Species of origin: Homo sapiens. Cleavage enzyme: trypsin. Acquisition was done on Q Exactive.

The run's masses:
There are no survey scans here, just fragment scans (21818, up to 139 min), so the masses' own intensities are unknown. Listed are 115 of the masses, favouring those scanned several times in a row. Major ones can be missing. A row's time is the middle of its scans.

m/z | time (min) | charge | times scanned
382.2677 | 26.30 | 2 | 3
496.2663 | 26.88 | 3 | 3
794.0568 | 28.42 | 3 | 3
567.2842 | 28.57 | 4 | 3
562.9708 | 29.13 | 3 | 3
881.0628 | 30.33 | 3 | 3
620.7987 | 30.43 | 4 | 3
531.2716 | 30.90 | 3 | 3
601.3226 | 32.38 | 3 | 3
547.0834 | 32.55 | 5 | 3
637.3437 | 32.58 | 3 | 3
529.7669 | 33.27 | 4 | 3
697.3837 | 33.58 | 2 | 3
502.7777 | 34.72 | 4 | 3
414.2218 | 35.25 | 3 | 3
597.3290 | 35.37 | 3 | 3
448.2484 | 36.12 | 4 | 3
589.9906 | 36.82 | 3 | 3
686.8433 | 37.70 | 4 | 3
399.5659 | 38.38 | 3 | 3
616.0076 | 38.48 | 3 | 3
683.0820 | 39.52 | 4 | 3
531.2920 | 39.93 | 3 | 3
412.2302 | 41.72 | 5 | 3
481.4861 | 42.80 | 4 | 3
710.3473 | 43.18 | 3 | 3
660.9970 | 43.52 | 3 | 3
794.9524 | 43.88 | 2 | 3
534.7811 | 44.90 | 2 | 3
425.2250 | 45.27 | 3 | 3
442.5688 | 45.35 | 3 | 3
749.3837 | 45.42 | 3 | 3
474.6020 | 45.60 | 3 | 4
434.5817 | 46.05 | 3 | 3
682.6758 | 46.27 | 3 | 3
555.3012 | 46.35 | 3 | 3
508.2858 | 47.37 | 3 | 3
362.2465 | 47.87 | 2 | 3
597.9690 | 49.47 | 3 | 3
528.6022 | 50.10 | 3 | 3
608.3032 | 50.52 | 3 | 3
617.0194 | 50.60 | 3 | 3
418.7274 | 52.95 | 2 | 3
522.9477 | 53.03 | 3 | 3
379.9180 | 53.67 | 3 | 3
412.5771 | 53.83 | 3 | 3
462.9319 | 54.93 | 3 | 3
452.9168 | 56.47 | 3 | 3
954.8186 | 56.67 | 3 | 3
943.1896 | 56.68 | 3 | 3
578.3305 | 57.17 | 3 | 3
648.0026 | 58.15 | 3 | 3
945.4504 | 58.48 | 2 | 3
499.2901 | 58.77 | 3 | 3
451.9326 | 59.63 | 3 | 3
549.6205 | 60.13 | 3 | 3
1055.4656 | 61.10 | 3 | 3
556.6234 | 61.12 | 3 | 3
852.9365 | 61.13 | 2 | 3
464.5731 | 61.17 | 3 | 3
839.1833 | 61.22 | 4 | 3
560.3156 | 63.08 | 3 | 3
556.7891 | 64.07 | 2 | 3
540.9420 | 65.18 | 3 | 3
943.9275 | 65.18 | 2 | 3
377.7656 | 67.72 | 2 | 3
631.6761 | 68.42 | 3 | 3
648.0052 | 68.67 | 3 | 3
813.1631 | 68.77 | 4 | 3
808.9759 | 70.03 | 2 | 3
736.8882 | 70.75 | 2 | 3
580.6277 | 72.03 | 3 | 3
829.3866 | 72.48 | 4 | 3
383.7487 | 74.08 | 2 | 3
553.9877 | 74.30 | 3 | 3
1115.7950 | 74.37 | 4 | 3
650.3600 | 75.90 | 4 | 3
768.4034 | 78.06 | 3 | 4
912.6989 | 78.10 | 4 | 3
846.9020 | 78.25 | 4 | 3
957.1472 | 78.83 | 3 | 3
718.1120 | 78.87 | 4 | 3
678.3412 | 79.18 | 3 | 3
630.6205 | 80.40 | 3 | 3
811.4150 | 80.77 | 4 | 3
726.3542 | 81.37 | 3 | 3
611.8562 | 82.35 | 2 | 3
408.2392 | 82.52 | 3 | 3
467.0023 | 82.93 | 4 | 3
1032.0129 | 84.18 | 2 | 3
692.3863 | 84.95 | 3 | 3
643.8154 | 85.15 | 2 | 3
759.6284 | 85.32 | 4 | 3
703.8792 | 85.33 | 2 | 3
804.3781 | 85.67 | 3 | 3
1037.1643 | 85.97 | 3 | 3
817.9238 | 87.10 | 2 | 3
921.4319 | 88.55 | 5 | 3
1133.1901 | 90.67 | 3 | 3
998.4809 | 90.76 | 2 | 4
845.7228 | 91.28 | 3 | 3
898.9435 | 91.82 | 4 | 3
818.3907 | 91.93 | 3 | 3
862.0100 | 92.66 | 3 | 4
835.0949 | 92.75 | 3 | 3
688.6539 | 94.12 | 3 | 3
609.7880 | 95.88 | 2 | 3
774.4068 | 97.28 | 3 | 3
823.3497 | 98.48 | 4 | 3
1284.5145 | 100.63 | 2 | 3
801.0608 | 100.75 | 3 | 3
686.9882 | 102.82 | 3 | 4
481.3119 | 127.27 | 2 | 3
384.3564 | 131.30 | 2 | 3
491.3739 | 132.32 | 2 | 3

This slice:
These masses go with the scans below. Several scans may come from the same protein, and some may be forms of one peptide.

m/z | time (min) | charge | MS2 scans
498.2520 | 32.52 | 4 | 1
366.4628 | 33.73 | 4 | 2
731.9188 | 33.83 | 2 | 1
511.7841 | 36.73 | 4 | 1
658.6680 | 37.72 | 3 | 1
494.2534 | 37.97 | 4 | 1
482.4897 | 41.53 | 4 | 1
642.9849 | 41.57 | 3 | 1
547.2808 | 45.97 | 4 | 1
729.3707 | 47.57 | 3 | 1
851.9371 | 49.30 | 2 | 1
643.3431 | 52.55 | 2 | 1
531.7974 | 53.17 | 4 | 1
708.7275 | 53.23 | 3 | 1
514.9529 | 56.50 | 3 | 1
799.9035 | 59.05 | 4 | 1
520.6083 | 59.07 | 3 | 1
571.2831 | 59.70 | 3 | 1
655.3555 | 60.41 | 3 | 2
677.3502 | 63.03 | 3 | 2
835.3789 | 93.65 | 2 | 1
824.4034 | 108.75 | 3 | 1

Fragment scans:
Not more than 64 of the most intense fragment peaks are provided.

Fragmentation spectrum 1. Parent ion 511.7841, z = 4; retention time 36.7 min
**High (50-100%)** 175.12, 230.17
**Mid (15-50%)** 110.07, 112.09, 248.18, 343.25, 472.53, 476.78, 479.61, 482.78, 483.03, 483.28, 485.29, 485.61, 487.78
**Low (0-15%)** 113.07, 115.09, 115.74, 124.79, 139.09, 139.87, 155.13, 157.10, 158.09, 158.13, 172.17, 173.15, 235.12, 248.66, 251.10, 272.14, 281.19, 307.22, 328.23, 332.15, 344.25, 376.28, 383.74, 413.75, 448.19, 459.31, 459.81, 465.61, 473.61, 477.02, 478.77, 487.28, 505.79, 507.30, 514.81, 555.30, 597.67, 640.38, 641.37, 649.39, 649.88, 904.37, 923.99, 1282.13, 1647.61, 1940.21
Peptide matches: not identified

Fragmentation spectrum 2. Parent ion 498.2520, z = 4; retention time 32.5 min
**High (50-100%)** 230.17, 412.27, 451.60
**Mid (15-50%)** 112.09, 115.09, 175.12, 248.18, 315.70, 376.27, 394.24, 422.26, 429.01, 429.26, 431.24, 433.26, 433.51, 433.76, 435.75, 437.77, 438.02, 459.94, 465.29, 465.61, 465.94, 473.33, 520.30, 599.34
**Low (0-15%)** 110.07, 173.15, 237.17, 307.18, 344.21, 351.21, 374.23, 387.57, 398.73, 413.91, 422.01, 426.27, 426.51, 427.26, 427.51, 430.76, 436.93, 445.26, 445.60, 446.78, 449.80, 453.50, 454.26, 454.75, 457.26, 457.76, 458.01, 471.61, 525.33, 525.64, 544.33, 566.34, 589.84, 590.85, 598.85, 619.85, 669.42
Peptide matches:
1. (tmt)-SGM(ox)RS(ph)RS(ph)PPRPK(tmt), probability 0.65
2. (tmt)-S(ph)GM(ox)RSRS(ph)PPRPK(tmt), probability 0.20
Positional isomers that this scan does not fully resolve.
Assignments (top candidate): 112.09 (R-17 immonium), 230.17 (whole tag), 237.17 (y2^2), 374.23 (b2), 376.27 (y1), 412.27 (y5^2), 446.78 (y6-98^2), 457.26 (b3-64), 473.33 (y2)

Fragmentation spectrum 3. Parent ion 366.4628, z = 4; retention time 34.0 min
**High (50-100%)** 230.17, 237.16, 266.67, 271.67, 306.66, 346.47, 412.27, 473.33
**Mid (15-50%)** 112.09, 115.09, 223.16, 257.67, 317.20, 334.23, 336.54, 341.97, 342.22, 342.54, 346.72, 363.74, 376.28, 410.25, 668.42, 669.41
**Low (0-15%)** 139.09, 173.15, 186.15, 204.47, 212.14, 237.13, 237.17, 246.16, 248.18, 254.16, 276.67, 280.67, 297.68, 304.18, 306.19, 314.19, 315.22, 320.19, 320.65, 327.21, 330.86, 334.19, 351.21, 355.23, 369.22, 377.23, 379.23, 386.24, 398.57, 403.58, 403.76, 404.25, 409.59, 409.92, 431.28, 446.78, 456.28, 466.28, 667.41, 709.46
Peptide matches:
1. (tmt)-SRS(ph)PPRPK(tmt), probability 0.99
Assignments: 112.09 (R-17 immonium), 230.17 (whole tag), 237.16 (b2^2), 237.17 (y2^2), 271.67 (b3-98^2), 315.22 (y3^2), 317.20 (b1), 320.19 (b4-98^2), 320.65 (b3^2), 341.97 (precursor-98^4), 342.22 (precursor-98^4+i), 351.21 (internal-PPR), 355.23 (y4-17^2), 363.74 (y4^2), 376.28 (y1), 403.76 (y5-17^2), 412.27 (y5^2), 446.78 (y6-98^2), 456.28 (b2-17), 473.33 (y2), 709.46 (y4-17)

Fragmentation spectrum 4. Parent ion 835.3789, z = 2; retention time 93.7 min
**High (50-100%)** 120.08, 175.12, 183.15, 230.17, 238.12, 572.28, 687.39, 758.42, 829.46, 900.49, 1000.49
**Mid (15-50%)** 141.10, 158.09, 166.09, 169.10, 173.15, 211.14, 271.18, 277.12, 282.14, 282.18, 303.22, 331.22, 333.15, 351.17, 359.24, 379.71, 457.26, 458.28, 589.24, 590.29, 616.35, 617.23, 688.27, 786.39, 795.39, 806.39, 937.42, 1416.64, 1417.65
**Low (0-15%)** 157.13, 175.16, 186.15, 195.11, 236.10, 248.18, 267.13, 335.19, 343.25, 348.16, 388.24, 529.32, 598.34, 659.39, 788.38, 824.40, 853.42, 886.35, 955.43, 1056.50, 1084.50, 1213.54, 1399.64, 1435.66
Peptide matches:
1. (tmt)-TGS(ph)DFSMFEALR, probability 0.99
Assignments: 120.08 (F immonium), 158.09 (y1-17), 175.12 (y1), 230.17 (whole tag), 271.18 (y2-17), 303.22 (a1), 331.22 (b1), 348.16 (internal-FEA), 359.24 (y3), 388.24 (b2), 457.26 (b3-98), 572.28 (b4-98), 786.39 (precursor-98^2), 806.39 (b6-98), 853.42 (y7), 886.35 (b6-18), 937.42 (b7-98), 1000.49 (y8), 1084.50 (b8-98), 1213.54 (b9-98)

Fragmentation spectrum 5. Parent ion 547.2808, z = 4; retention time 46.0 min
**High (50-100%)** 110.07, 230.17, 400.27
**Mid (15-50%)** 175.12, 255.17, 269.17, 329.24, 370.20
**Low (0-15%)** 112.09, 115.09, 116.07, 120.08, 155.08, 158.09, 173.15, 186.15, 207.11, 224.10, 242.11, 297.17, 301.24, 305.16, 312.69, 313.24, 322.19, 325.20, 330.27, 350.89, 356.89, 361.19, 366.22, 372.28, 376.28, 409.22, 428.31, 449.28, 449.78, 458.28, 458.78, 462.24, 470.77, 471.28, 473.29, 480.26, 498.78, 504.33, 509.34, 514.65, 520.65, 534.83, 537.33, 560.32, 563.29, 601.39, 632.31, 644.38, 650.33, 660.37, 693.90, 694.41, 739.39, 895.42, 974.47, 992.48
Peptide matches:
1. (tmt)-VAHSDK(tmt)PGSTST(ph)ASFR, probability 0.85
2. (tmt)-VAHSDK(tmt)PGSTS(ph)TASFR, probability 0.05
Positional isomers that this scan does not fully resolve.
Assignments (top candidate): 110.07 (H immonium), 112.09 (R-17 immonium), 120.08 (F immonium), 155.08 (internal-PG), 158.09 (y1-17), 175.12 (y1), 224.10 (internal-PGS-18), 230.17 (whole tag), 242.11 (internal-PGS), 269.17 (b3^2), 301.24 (a1), 305.16 (y2-17), 312.69 (b4^2), 322.19 (y2), 329.24 (b1), 361.19 (b5-18^2), 366.22 (b6^3), 370.20 (b5^2), 372.28 (a2), 400.27 (b2), 409.22 (y3), 462.24 (y4-18), 473.29 (internal-DK(tmt)), 480.26 (y4), 509.34 (a3), 537.33 (b3), 560.32 (internal-SDK(tmt)), 563.29 (y5-98), 650.33 (y6-98), 660.37 (b9-18^2), 739.39 (b5), 895.42 (y9-98), 992.48 (y10-98)

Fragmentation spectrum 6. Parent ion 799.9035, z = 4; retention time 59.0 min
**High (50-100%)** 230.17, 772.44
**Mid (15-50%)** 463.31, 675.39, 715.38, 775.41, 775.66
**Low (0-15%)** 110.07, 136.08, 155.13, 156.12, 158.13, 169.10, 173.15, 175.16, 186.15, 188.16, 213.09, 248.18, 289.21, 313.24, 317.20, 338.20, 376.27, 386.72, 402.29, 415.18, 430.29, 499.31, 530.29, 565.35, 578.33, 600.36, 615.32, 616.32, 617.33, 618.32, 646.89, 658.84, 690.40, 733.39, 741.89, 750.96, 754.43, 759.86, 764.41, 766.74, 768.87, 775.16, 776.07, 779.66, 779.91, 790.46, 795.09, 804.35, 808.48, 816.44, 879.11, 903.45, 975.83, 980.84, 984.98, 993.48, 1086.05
Peptide matches:
1. (tmt)-SLSTDTS(ph)RQESDTVSYK(tmt)PPDSK(tmt) picked at isotope +1, probability 0.45
2. (tmt)-SLS(ph)TDTSRQESDTVSYK(tmt)PPDSK(tmt) picked at isotope +1, probability 0.25
3. (tmt)-SLSTDT(ph)SRQESDTVSYK(tmt)PPDSK(tmt) picked at isotope +1, probability 0.20
Positional isomers that this scan does not fully resolve.
Assignments (top candidate): 136.08 (Y immonium), 213.09 (internal-PD), 230.17 (whole tag), 289.21 (a1), 317.20 (b1), 338.20 (y4^2), 376.27 (y1), 386.72 (y5^2), 402.29 (a2), 430.29 (b2), 463.31 (y2), 499.31 (b3-18), 530.29 (b8-98^2), 565.35 (y6^2), 578.33 (y3), 600.36 (b4-18), 646.89 (y7^2), 658.84 (b10-98^2), 675.39 (y4), 690.40 (y8^2), 715.38 (b5-18), 733.39 (b5), 754.43 (y5-18), 759.86 (b12-98^2), 772.44 (y5), 775.16 (precursor-98^4), 775.41 (precursor-98^4+i), 775.66 (precursor-98^4+2i), 790.46 (y10^2), 816.44 (b6-18)

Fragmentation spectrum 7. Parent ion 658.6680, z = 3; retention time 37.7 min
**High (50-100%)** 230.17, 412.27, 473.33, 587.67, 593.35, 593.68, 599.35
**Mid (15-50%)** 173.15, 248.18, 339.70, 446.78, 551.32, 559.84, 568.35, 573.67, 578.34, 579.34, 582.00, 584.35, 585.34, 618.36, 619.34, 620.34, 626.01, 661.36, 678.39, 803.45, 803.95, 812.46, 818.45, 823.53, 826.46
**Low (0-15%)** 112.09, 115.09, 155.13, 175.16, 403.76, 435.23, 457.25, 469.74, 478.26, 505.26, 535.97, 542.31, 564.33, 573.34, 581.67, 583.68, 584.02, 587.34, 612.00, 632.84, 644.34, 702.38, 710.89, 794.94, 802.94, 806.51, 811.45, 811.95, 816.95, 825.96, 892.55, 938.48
Peptide matches:
1. (tmt)-SGMRS(ph)RS(ph)PPRPK(tmt), probability 0.90
Assignments: 112.09 (R-17 immonium), 230.17 (whole tag), 403.76 (y5-17^2), 412.27 (y5^2), 446.78 (y6-98^2), 473.33 (y2), 505.26 (b3), 626.01 (precursor-98^3), 644.34 (b4-17), 661.36 (b4), 806.51 (y5-17), 823.53 (y5), 892.55 (y6-98)

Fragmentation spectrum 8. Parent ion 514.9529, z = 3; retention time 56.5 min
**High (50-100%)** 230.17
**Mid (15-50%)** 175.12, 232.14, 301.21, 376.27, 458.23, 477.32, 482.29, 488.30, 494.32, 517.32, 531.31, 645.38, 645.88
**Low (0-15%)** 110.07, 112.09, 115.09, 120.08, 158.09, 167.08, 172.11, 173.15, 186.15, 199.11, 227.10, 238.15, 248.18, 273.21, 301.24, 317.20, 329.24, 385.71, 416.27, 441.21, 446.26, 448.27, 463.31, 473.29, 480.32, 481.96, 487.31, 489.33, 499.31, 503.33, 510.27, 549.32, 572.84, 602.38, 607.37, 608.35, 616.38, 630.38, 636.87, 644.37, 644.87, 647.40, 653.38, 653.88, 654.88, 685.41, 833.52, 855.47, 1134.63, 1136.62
Peptide matches:
1. (tmt)-AFT(ph)VK(tmt)PEGR, probability 0.99
Assignments: 112.09 (R-17 immonium), 120.08 (F immonium), 158.09 (y1-17), 175.12 (y1), 230.17 (whole tag), 232.14 (y2), 273.21 (a1), 301.21 (b1), 441.21 (y4-17), 448.27 (b2), 458.23 (y4), 482.29 (precursor-98^3), 494.32 (b5-98^2), 499.31 (y7-98^2), 531.31 (b3-98), 572.84 (y8-98^2), 607.37 (b7-98^2), 630.38 (b4-98)

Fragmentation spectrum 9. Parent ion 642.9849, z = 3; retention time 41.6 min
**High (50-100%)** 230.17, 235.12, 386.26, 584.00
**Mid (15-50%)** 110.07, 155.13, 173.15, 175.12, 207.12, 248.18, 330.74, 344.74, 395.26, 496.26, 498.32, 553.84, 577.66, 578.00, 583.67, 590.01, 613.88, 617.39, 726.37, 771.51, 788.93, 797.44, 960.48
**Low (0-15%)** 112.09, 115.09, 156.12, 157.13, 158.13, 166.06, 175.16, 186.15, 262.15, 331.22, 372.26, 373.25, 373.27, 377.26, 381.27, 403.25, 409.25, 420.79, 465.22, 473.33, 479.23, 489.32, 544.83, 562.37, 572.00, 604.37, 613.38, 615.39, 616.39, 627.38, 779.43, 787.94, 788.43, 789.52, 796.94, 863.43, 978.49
Peptide matches:
1. (tmt)-TK(tmt)T(ph)PHT(ph)FPHSR, probability 0.95
Assignments: 110.07 (H immonium), 112.09 (R-17 immonium), 175.12 (y1), 230.17 (whole tag), 262.15 (y2), 331.22 (b1), 344.74 (b2^2), 386.26 (b3-98^2), 479.23 (y4-17), 496.26 (y4), 726.37 (y6-98), 771.51 (b3-98), 863.43 (y7-98), 960.48 (y8-98)

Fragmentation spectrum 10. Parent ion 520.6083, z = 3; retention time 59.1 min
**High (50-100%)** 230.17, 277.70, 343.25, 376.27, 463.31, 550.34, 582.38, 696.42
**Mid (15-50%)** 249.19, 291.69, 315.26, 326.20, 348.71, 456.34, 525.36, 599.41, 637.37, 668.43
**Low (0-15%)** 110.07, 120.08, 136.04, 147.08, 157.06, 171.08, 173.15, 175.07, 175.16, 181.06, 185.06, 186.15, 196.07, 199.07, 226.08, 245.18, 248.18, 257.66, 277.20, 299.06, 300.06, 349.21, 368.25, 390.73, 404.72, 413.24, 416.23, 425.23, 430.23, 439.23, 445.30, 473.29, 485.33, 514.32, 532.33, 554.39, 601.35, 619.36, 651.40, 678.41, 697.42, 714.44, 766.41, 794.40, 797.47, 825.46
Peptide matches:
1. (tmt)-LLS(ph)GNESSSK(tmt), probability 0.99
Assignments: 147.08 (internal-SS-28), 157.06 (internal-SS-18), 175.07 (internal-SS), 230.17 (whole tag), 315.26 (a1), 343.25 (b1), 376.27 (y1), 445.30 (y2-18), 456.34 (b2), 463.31 (y2), 525.36 (b3-98), 532.33 (y3-18), 550.34 (y3), 582.38 (b4-98), 619.36 (y4-18), 637.37 (y4), 696.42 (b5-98), 766.41 (y5), 794.40 (b5), 825.46 (b6-98)

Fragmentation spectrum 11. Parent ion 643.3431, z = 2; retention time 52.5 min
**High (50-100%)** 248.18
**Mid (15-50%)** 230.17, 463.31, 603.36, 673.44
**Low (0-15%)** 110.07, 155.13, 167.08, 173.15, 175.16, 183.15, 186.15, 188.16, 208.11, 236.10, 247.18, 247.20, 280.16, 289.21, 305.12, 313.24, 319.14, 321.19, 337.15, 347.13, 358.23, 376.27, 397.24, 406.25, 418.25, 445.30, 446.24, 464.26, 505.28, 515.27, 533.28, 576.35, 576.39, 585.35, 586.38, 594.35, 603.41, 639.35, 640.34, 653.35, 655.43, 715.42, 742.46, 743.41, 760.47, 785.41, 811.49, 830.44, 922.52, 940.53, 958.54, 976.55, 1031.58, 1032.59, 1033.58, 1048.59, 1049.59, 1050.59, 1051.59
Peptide matches:
1. (tmt)-ESSLPS(ph)K(tmt), probability 0.40
2. (tmt)-ESS(ph)PLSK(tmt), probability 0.30
3. (tmt)-ESS(ph)LPSK(tmt), probability 0.15
Assignments (top candidate): 230.17 (whole tag), 376.27 (y1), 418.25 (a2), 445.30 (y2-98), 446.24 (b2), 505.28 (a3), 515.27 (b3-18), 533.28 (b3), 594.35 (precursor-98^2), 655.43 (y4-98), 715.42 (a5), 742.46 (y5-98), 743.41 (b5)

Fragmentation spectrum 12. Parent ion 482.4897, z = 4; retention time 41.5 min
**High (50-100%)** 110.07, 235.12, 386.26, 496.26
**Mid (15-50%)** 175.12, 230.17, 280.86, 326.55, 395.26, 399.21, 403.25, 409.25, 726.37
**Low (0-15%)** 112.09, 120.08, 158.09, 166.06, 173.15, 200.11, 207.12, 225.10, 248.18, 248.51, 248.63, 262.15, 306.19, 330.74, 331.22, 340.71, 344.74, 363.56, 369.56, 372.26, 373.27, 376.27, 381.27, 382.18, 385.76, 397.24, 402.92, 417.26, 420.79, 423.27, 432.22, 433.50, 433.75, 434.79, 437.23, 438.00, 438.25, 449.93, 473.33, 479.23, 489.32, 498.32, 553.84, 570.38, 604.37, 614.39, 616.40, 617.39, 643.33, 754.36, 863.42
The same neutral mass as scan 9, at another charge and at about the same time. Recurring here: scan 9's b1, b2^2, y1, y2 and y4.
Peptide matches:
1. (tmt)-TK(tmt)T(ph)PHT(ph)FPHSR, probability 0.99
Assignments: 110.07 (H immonium), 112.09 (R-17 immonium), 120.08 (F immonium), 158.09 (y1-17), 175.12 (y1), 200.11 (y3^2), 207.12 (internal-PH-28), 225.10 (internal-HS), 230.17 (whole tag), 235.12 (internal-PH), 248.63 (y4^2), 262.15 (y2), 331.22 (b1), 344.74 (b2^2), 382.18 (y3-17), 386.26 (b3-98^2), 399.21 (y3), 432.22 (y7-98^2), 434.79 (b4-98^2), 479.23 (y4-17), 496.26 (y4), 643.33 (y5), 726.37 (y6-98), 863.42 (y7-98)

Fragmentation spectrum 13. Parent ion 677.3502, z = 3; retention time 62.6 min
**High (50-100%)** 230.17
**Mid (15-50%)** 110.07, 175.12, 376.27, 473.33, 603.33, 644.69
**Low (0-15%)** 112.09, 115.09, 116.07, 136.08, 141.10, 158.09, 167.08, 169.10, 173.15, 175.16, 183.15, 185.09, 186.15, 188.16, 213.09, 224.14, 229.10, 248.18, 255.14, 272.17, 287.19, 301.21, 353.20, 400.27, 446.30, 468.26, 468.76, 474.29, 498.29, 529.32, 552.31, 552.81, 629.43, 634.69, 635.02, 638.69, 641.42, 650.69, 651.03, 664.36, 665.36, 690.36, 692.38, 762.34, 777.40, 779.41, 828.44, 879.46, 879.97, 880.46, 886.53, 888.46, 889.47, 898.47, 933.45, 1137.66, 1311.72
Peptide matches:
1. (tmt)-PFESSS(ph)SIGAEK(tmt)PR, probability 0.45
2. (tmt)-PFESSSS(ph)IGAEK(tmt)PR, probability 0.45
3. (tmt)-PFESS(ph)SSIGAEK(tmt)PR, probability 0.05
Positional isomers that this scan does not fully resolve.
Assignments (top candidate): 112.09 (R-17 immonium), 158.09 (y1-17), 175.12 (y1), 230.17 (whole tag), 255.14 (y2-17), 272.17 (y2), 446.30 (a2), 474.29 (b2), 603.33 (b3), 629.43 (y3), 644.69 (precursor-98^3), 690.36 (b4), 777.40 (b5), 886.53 (y6), 933.45 (b7-98)

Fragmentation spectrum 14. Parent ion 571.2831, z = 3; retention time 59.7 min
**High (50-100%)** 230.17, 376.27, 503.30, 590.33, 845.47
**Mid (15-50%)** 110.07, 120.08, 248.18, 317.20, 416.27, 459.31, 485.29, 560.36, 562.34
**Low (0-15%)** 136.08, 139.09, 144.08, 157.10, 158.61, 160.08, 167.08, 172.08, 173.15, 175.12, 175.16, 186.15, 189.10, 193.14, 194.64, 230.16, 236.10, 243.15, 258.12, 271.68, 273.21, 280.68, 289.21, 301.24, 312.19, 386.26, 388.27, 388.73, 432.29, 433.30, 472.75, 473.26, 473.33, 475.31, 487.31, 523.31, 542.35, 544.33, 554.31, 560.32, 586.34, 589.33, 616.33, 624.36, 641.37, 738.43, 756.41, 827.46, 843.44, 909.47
Peptide matches:
1. (tmt)-SVSSPS(ph)SFTM(ox)K(tmt), probability 0.55
2. (tmt)-SVSSPSS(ph)FTM(ox)K(tmt), probability 0.40
Positional isomers that this scan does not fully resolve.
Assignments (top candidate): 120.08 (F immonium), 230.17 (whole tag), 289.21 (a1), 317.20 (b1), 376.27 (y1), 388.27 (a2), 416.27 (b2), 459.31 (y2-64), 475.31 (a3), 485.29 (b3-18), 503.30 (b3), 523.31 (y2), 560.36 (y3-64), 562.34 (a4), 590.33 (b4), 624.36 (y3), 756.41 (b6-98), 843.44 (b7-98)

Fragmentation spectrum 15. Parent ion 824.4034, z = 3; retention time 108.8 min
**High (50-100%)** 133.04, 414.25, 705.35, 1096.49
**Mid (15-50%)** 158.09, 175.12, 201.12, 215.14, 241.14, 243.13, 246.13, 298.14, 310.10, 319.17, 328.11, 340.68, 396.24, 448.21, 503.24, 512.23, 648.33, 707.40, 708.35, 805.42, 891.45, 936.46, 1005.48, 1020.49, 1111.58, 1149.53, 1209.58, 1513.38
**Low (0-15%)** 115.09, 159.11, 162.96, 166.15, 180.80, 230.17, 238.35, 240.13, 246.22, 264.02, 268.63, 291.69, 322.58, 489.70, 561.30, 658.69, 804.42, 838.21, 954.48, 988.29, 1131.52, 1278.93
Peptide matches:
1. (tmt)-TT(ph)PVDLC(cam)LLEESVGSLEGSR, probability 0.80
2. (tmt)-T(ph)TPVDLC(cam)LLEESVGSLEGSR, probability 0.20
Positional isomers that this scan does not fully resolve.
Assignments (top candidate): 133.04 (C(cam) immonium), 158.09 (y1-17), 175.12 (y1), 201.12 (internal-SL), 215.14 (internal-LE-28), 230.17 (whole tag), 243.13 (internal-LE), 319.17 (y3), 414.25 (b2-98), 448.21 (y4), 512.23 (b2), 561.30 (y5), 648.33 (y6), 705.35 (y7), 708.35 (b4), 804.42 (y8), 891.45 (y9), 936.46 (b6), 1020.49 (y10), 1096.49 (b7), 1131.52 (y11-18), 1149.53 (y11), 1209.58 (b8)

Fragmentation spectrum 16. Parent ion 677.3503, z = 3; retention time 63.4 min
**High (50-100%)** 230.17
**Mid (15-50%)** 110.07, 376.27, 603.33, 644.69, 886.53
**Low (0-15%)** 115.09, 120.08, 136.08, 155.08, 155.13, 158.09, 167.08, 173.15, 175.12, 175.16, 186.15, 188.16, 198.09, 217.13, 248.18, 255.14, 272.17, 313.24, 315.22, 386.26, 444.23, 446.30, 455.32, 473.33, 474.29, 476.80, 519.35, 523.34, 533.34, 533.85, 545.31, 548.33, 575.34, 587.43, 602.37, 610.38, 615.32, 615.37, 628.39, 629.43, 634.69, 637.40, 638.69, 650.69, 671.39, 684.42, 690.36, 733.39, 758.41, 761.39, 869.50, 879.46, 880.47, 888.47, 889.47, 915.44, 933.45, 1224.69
Peptide matches:
1. (tmt)-PFESS(ph)SSIGAEK(tmt)PR, probability 0.35
2. (tmt)-PFESSS(ph)SIGAEK(tmt)PR, probability 0.35
3. (tmt)-PFESSSS(ph)IGAEK(tmt)PR, probability 0.25
Positional isomers that this scan does not fully resolve.
Assignments (top candidate): 120.08 (F immonium), 158.09 (y1-17), 175.12 (y1), 230.17 (whole tag), 255.14 (y2-17), 272.17 (y2), 315.22 (y3^2), 446.30 (a2), 474.29 (b2), 575.34 (a3), 603.33 (b3), 629.43 (y3), 644.69 (precursor-98^3), 690.36 (b4), 869.50 (y6-17), 886.53 (y6), 933.45 (b7-98)

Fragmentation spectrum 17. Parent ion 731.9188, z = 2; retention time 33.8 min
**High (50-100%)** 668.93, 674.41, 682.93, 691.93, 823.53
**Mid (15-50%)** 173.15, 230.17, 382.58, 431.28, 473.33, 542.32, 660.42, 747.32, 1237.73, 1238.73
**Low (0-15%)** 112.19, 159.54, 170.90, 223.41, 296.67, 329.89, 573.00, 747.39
Peptide matches:
1. (tmt)-SRS(ph)PPRPK(tmt), probability 0.85
Assignments: 230.17 (whole tag), 473.33 (y2), 542.32 (b3-98), 682.93 (precursor-98^2), 823.53 (y5)

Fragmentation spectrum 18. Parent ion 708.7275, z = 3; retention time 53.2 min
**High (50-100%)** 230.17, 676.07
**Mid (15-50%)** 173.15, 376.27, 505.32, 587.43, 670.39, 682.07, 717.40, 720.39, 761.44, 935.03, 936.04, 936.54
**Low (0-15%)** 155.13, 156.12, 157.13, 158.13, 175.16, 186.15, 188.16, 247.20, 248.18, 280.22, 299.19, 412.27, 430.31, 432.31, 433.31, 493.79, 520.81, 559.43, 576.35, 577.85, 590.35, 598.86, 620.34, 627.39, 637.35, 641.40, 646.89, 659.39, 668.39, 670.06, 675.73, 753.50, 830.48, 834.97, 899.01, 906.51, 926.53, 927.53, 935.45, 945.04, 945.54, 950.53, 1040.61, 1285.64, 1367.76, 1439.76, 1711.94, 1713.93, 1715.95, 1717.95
Peptide matches:
1. (tmt)-K(tmt)PS(ph)ASERLPDEK(tmt), probability 0.85
2. (tmt)-K(tmt)PSAS(ph)ERLPDEK(tmt), probability 0.10
Positional isomers that this scan does not fully resolve.
Assignments (top candidate): 230.17 (whole tag), 376.27 (y1), 493.79 (y6^2), 505.32 (y2), 520.81 (b6-98^2), 559.43 (a1), 587.43 (b1), 598.86 (b7-98^2), 620.34 (y3), 637.35 (y9^2), 676.07 (precursor-98^3), 717.40 (y4), 720.39 (y11-98^2), 753.50 (b3-98), 761.44 (b10-98^2), 830.48 (y5), 1040.61 (b6-98), 1439.76 (y11-98)

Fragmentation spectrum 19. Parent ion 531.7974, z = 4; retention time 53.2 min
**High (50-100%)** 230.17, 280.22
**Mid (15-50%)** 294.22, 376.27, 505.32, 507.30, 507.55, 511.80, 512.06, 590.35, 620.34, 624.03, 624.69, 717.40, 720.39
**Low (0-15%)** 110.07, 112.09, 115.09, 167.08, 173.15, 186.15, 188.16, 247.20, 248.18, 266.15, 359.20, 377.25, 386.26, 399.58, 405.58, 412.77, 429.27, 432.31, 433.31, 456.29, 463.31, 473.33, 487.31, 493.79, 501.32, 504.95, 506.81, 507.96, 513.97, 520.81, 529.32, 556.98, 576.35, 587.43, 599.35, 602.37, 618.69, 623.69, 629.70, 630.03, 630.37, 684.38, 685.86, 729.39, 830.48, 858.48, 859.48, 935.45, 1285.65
Same neutral mass as scan 18, at another charge and at about the same time. Recurring here: that scan's b1, y1, y2, y3, y4, y5 and y6^2.
Peptide matches:
1. (tmt)-K(tmt)PS(ph)ASERLPDEK(tmt), probability 0.90
2. (tmt)-K(tmt)PSAS(ph)ERLPDEK(tmt), probability 0.05
Positional isomers that this scan does not fully resolve.
Assignments (top candidate): 112.09 (R-17 immonium), 230.17 (whole tag), 294.22 (b1^2), 359.20 (y4^2), 376.27 (y1), 377.25 (b3-98^2), 412.77 (b4-98^2), 456.29 (b5-98^2), 487.31 (y2-18), 493.79 (y6^2), 505.32 (y2), 507.30 (precursor-98^4), 507.55 (precursor-98^4+i), 520.81 (b6-98^2), 587.43 (b1), 620.34 (y3), 717.40 (y4), 720.39 (y11-98^2), 830.48 (y5)

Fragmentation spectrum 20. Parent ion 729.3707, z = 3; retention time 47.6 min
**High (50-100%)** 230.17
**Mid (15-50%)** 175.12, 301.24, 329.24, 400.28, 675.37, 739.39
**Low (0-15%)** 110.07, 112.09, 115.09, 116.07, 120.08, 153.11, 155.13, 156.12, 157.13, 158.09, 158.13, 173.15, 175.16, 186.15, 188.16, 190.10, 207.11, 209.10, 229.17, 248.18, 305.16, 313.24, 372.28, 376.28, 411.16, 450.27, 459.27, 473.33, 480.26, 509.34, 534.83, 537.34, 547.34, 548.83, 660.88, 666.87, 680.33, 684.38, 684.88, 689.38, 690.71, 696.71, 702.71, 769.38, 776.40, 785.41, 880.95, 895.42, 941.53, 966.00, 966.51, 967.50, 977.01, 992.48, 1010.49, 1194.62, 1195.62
The same neutral mass as scan 5, in a different charge state, but 2 min later. A modification may sit on another residue here, which would move the fragments between the two sites. Recurring here: that scan's b1, b2, b3, b5, y1 and y4.
Peptide matches:
1. (tmt)-VAHSDK(tmt)PGS(ph)TSTASFR, probability 0.90
Assignments: 110.07 (H immonium), 112.09 (R-17 immonium), 120.08 (F immonium), 158.09 (y1-17), 175.12 (y1), 209.10 (internal-AH), 230.17 (whole tag), 301.24 (a1), 305.16 (y2-17), 329.24 (b1), 372.28 (a2), 400.28 (b2), 411.16 (internal-AHSD), 480.26 (y4), 509.34 (a3), 537.34 (b3), 548.83 (b6^2), 675.37 (y11-98^2), 696.71 (precursor-98^3), 739.39 (b5), 769.38 (y7), 776.40 (y13-98^2), 895.42 (y9-98), 992.48 (y10-98)

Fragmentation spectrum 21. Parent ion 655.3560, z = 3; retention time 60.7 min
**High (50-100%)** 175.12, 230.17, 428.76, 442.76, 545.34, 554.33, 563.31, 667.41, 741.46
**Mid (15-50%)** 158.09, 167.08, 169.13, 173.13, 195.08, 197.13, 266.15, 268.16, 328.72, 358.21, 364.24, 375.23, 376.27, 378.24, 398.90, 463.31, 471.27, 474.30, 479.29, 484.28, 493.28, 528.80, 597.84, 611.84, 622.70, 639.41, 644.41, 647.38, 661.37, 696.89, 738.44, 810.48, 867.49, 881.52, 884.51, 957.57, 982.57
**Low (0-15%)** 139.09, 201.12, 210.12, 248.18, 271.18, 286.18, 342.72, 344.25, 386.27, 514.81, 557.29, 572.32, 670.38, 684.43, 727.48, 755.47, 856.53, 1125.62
Peptide matches:
1. (tmt)-RQGLAETAS(ph)PVAVSLR, probability 0.99
Assignments: 158.09 (y1-17), 169.13 (internal-PV-28), 173.13 (internal-SL-28), 175.12 (y1), 197.13 (internal-PV), 201.12 (internal-SL), 230.17 (whole tag), 268.16 (internal-PVA), 271.18 (y2-17), 286.18 (b3^2), 342.72 (b4^2), 358.21 (y3-17), 375.23 (y3), 378.24 (b5^2), 386.27 (b1), 442.76 (b6^2), 474.30 (y4), 484.28 (b7-18^2), 493.28 (b7^2), 528.80 (b8^2), 545.34 (y5), 554.33 (b3-17), 563.31 (b9-98^2), 611.84 (b10-98^2), 622.70 (precursor-98^3), 644.41 (y6), 661.37 (b11-98^2), 667.41 (b4-17), 684.43 (b4), 696.89 (b12-98^2), 727.48 (a5), 738.44 (b5-17), 741.46 (y7), 755.47 (b5), 810.48 (y8-98), 867.49 (b6-17), 881.52 (y9-98), 884.51 (b6), 982.57 (y10-98), 1125.62 (b9-98)

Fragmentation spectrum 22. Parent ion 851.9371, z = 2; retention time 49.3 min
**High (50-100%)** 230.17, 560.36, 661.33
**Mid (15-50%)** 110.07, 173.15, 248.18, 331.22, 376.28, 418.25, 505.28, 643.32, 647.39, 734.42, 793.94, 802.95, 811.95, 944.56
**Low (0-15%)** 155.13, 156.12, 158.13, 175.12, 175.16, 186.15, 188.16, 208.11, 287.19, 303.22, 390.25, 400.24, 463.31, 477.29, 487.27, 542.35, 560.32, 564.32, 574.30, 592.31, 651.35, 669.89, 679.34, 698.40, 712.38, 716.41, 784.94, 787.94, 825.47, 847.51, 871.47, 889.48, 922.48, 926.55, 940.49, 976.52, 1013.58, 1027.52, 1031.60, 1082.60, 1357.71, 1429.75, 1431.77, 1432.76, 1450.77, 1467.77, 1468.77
Peptide matches:
1. (tmt)-TSSSS(ph)PLSSPSK(tmt), probability 0.95
Assignments: 230.17 (whole tag), 303.22 (a1), 331.22 (b1), 376.28 (y1), 390.25 (a2), 400.24 (b2-18), 418.25 (b2), 463.31 (y2), 477.29 (a3), 487.27 (b3-18), 505.28 (b3), 542.35 (y3-18), 560.36 (y3), 564.32 (a4), 574.30 (b4-18), 592.31 (b4), 647.39 (y4), 661.33 (b5-98), 716.41 (y5-18), 734.42 (y5), 802.95 (precursor-98^2), 847.51 (y6), 871.47 (b7-98), 926.55 (y7-18), 944.56 (y7), 1013.58 (y8-98)

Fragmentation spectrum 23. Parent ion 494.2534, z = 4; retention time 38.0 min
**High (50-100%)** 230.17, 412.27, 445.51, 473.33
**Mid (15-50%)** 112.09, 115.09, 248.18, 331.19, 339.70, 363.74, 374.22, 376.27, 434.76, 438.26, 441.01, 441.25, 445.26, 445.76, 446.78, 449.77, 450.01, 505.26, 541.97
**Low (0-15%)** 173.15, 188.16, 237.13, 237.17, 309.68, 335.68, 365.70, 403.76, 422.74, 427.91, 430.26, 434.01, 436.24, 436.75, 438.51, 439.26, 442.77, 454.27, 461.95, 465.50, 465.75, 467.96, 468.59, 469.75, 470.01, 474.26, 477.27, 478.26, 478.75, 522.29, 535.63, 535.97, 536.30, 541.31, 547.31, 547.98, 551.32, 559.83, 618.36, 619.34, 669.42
The same neutral mass as scan 7, in a different charge state and at about the same time. Recurring here: scan 7's b3, y2 and y5^2.
Peptide matches:
1. (tmt)-SGMRS(ph)RS(ph)PPRPK(tmt), probability 0.98
Assignments: 112.09 (R-17 immonium), 230.17 (whole tag), 237.17 (y2^2), 331.19 (b4^2), 363.74 (y4^2), 365.70 (b5-98^2), 374.22 (b2), 376.27 (y1), 403.76 (y5-17^2), 412.27 (y5^2), 446.78 (y6-98^2), 473.33 (y2), 477.27 (a3), 505.26 (b3)

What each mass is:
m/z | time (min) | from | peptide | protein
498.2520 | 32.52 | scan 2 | (tmt)-SGM(ox)RS(ph)RS(ph)PPRPK(tmt) (site uncertain) | CACTIN
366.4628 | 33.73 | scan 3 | (tmt)-SRS(ph)PPRPK(tmt) | CACTIN
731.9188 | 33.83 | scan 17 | (tmt)-SRS(ph)PPRPK(tmt) | CACTIN
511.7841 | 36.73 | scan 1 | not assigned | -
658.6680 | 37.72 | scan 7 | (tmt)-SGMRS(ph)RS(ph)PPRPK(tmt) | CACTIN
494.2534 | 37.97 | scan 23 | (tmt)-SGMRS(ph)RS(ph)PPRPK(tmt) | CACTIN
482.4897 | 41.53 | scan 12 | (tmt)-TK(tmt)T(ph)PHT(ph)FPHSR | PCM1
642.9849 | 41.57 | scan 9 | (tmt)-TK(tmt)T(ph)PHT(ph)FPHSR | PCM1
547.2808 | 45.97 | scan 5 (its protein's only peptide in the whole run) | (tmt)-VAHSDK(tmt)PGSTST(ph)ASFR (site uncertain) | VAPA (rests on one peptide)
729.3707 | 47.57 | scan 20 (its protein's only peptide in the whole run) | (tmt)-VAHSDK(tmt)PGS(ph)TSTASFR | VAPA (rests on one peptide)
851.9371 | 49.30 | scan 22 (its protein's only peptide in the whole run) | (tmt)-TSSSS(ph)PLSSPSK(tmt) | TEX2 (rests on one peptide)
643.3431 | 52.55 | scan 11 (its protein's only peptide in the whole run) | (tmt)-ESSLPS(ph)K(tmt) (only a guess) | ERLIN1, if the peptide is right (rests on one peptide)
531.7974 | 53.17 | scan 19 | (tmt)-K(tmt)PS(ph)ASERLPDEK(tmt) (site uncertain) | PCM1
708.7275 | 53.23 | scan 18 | (tmt)-K(tmt)PS(ph)ASERLPDEK(tmt) (site uncertain) | PCM1
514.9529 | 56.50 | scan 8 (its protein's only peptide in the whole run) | (tmt)-AFT(ph)VK(tmt)PEGR | RUSF1 (rests on one peptide)
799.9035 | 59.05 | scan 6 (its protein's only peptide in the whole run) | (tmt)-SLSTDTS(ph)RQESDTVSYK(tmt)PPDSK(tmt) picked at isotope +1 (site uncertain) | TEX2 (rests on one peptide)
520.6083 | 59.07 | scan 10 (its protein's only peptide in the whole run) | (tmt)-LLS(ph)GNESSSK(tmt) | FAM133A (rests on one peptide)
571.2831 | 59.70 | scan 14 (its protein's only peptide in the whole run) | (tmt)-SVSSPS(ph)SFTM(ox)K(tmt) (site uncertain) | PTPRM (rests on one peptide)
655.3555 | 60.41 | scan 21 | (tmt)-RQGLAETAS(ph)PVAVSLR | PCM1
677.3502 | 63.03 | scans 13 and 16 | (tmt)-PFESSS(ph)SIGAEK(tmt)PR (site uncertain) | PCM1
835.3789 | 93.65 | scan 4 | (tmt)-TGS(ph)DFSMFEALR | PCM1
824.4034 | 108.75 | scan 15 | (tmt)-TT(ph)PVDLC(cam)LLEESVGSLEGSR (site uncertain) | PARP4

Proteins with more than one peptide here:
- Scans 2, 3, 7, 17 and 23: 2 peptides of Splicing factor Cactin (CACTIN, Q8WUQ7). These scans cover residues 67-78 of its 758 residues.
- Scans 4, 9, 12, 13, 16, 18, 19 and 21: 5 peptides of Pericentriolar material 1 protein (PCM1, Q15154). These scans cover residues 77-87, 382-393, 853-868, 1182-1195 and 1371-1382 of its 2024 residues.
- Scans 6 and 22: 2 peptides of Testis-expressed protein 2 (TEX2, Q8IWB9). These scans cover residues 158-169 and 220-241 of its 1127 residues.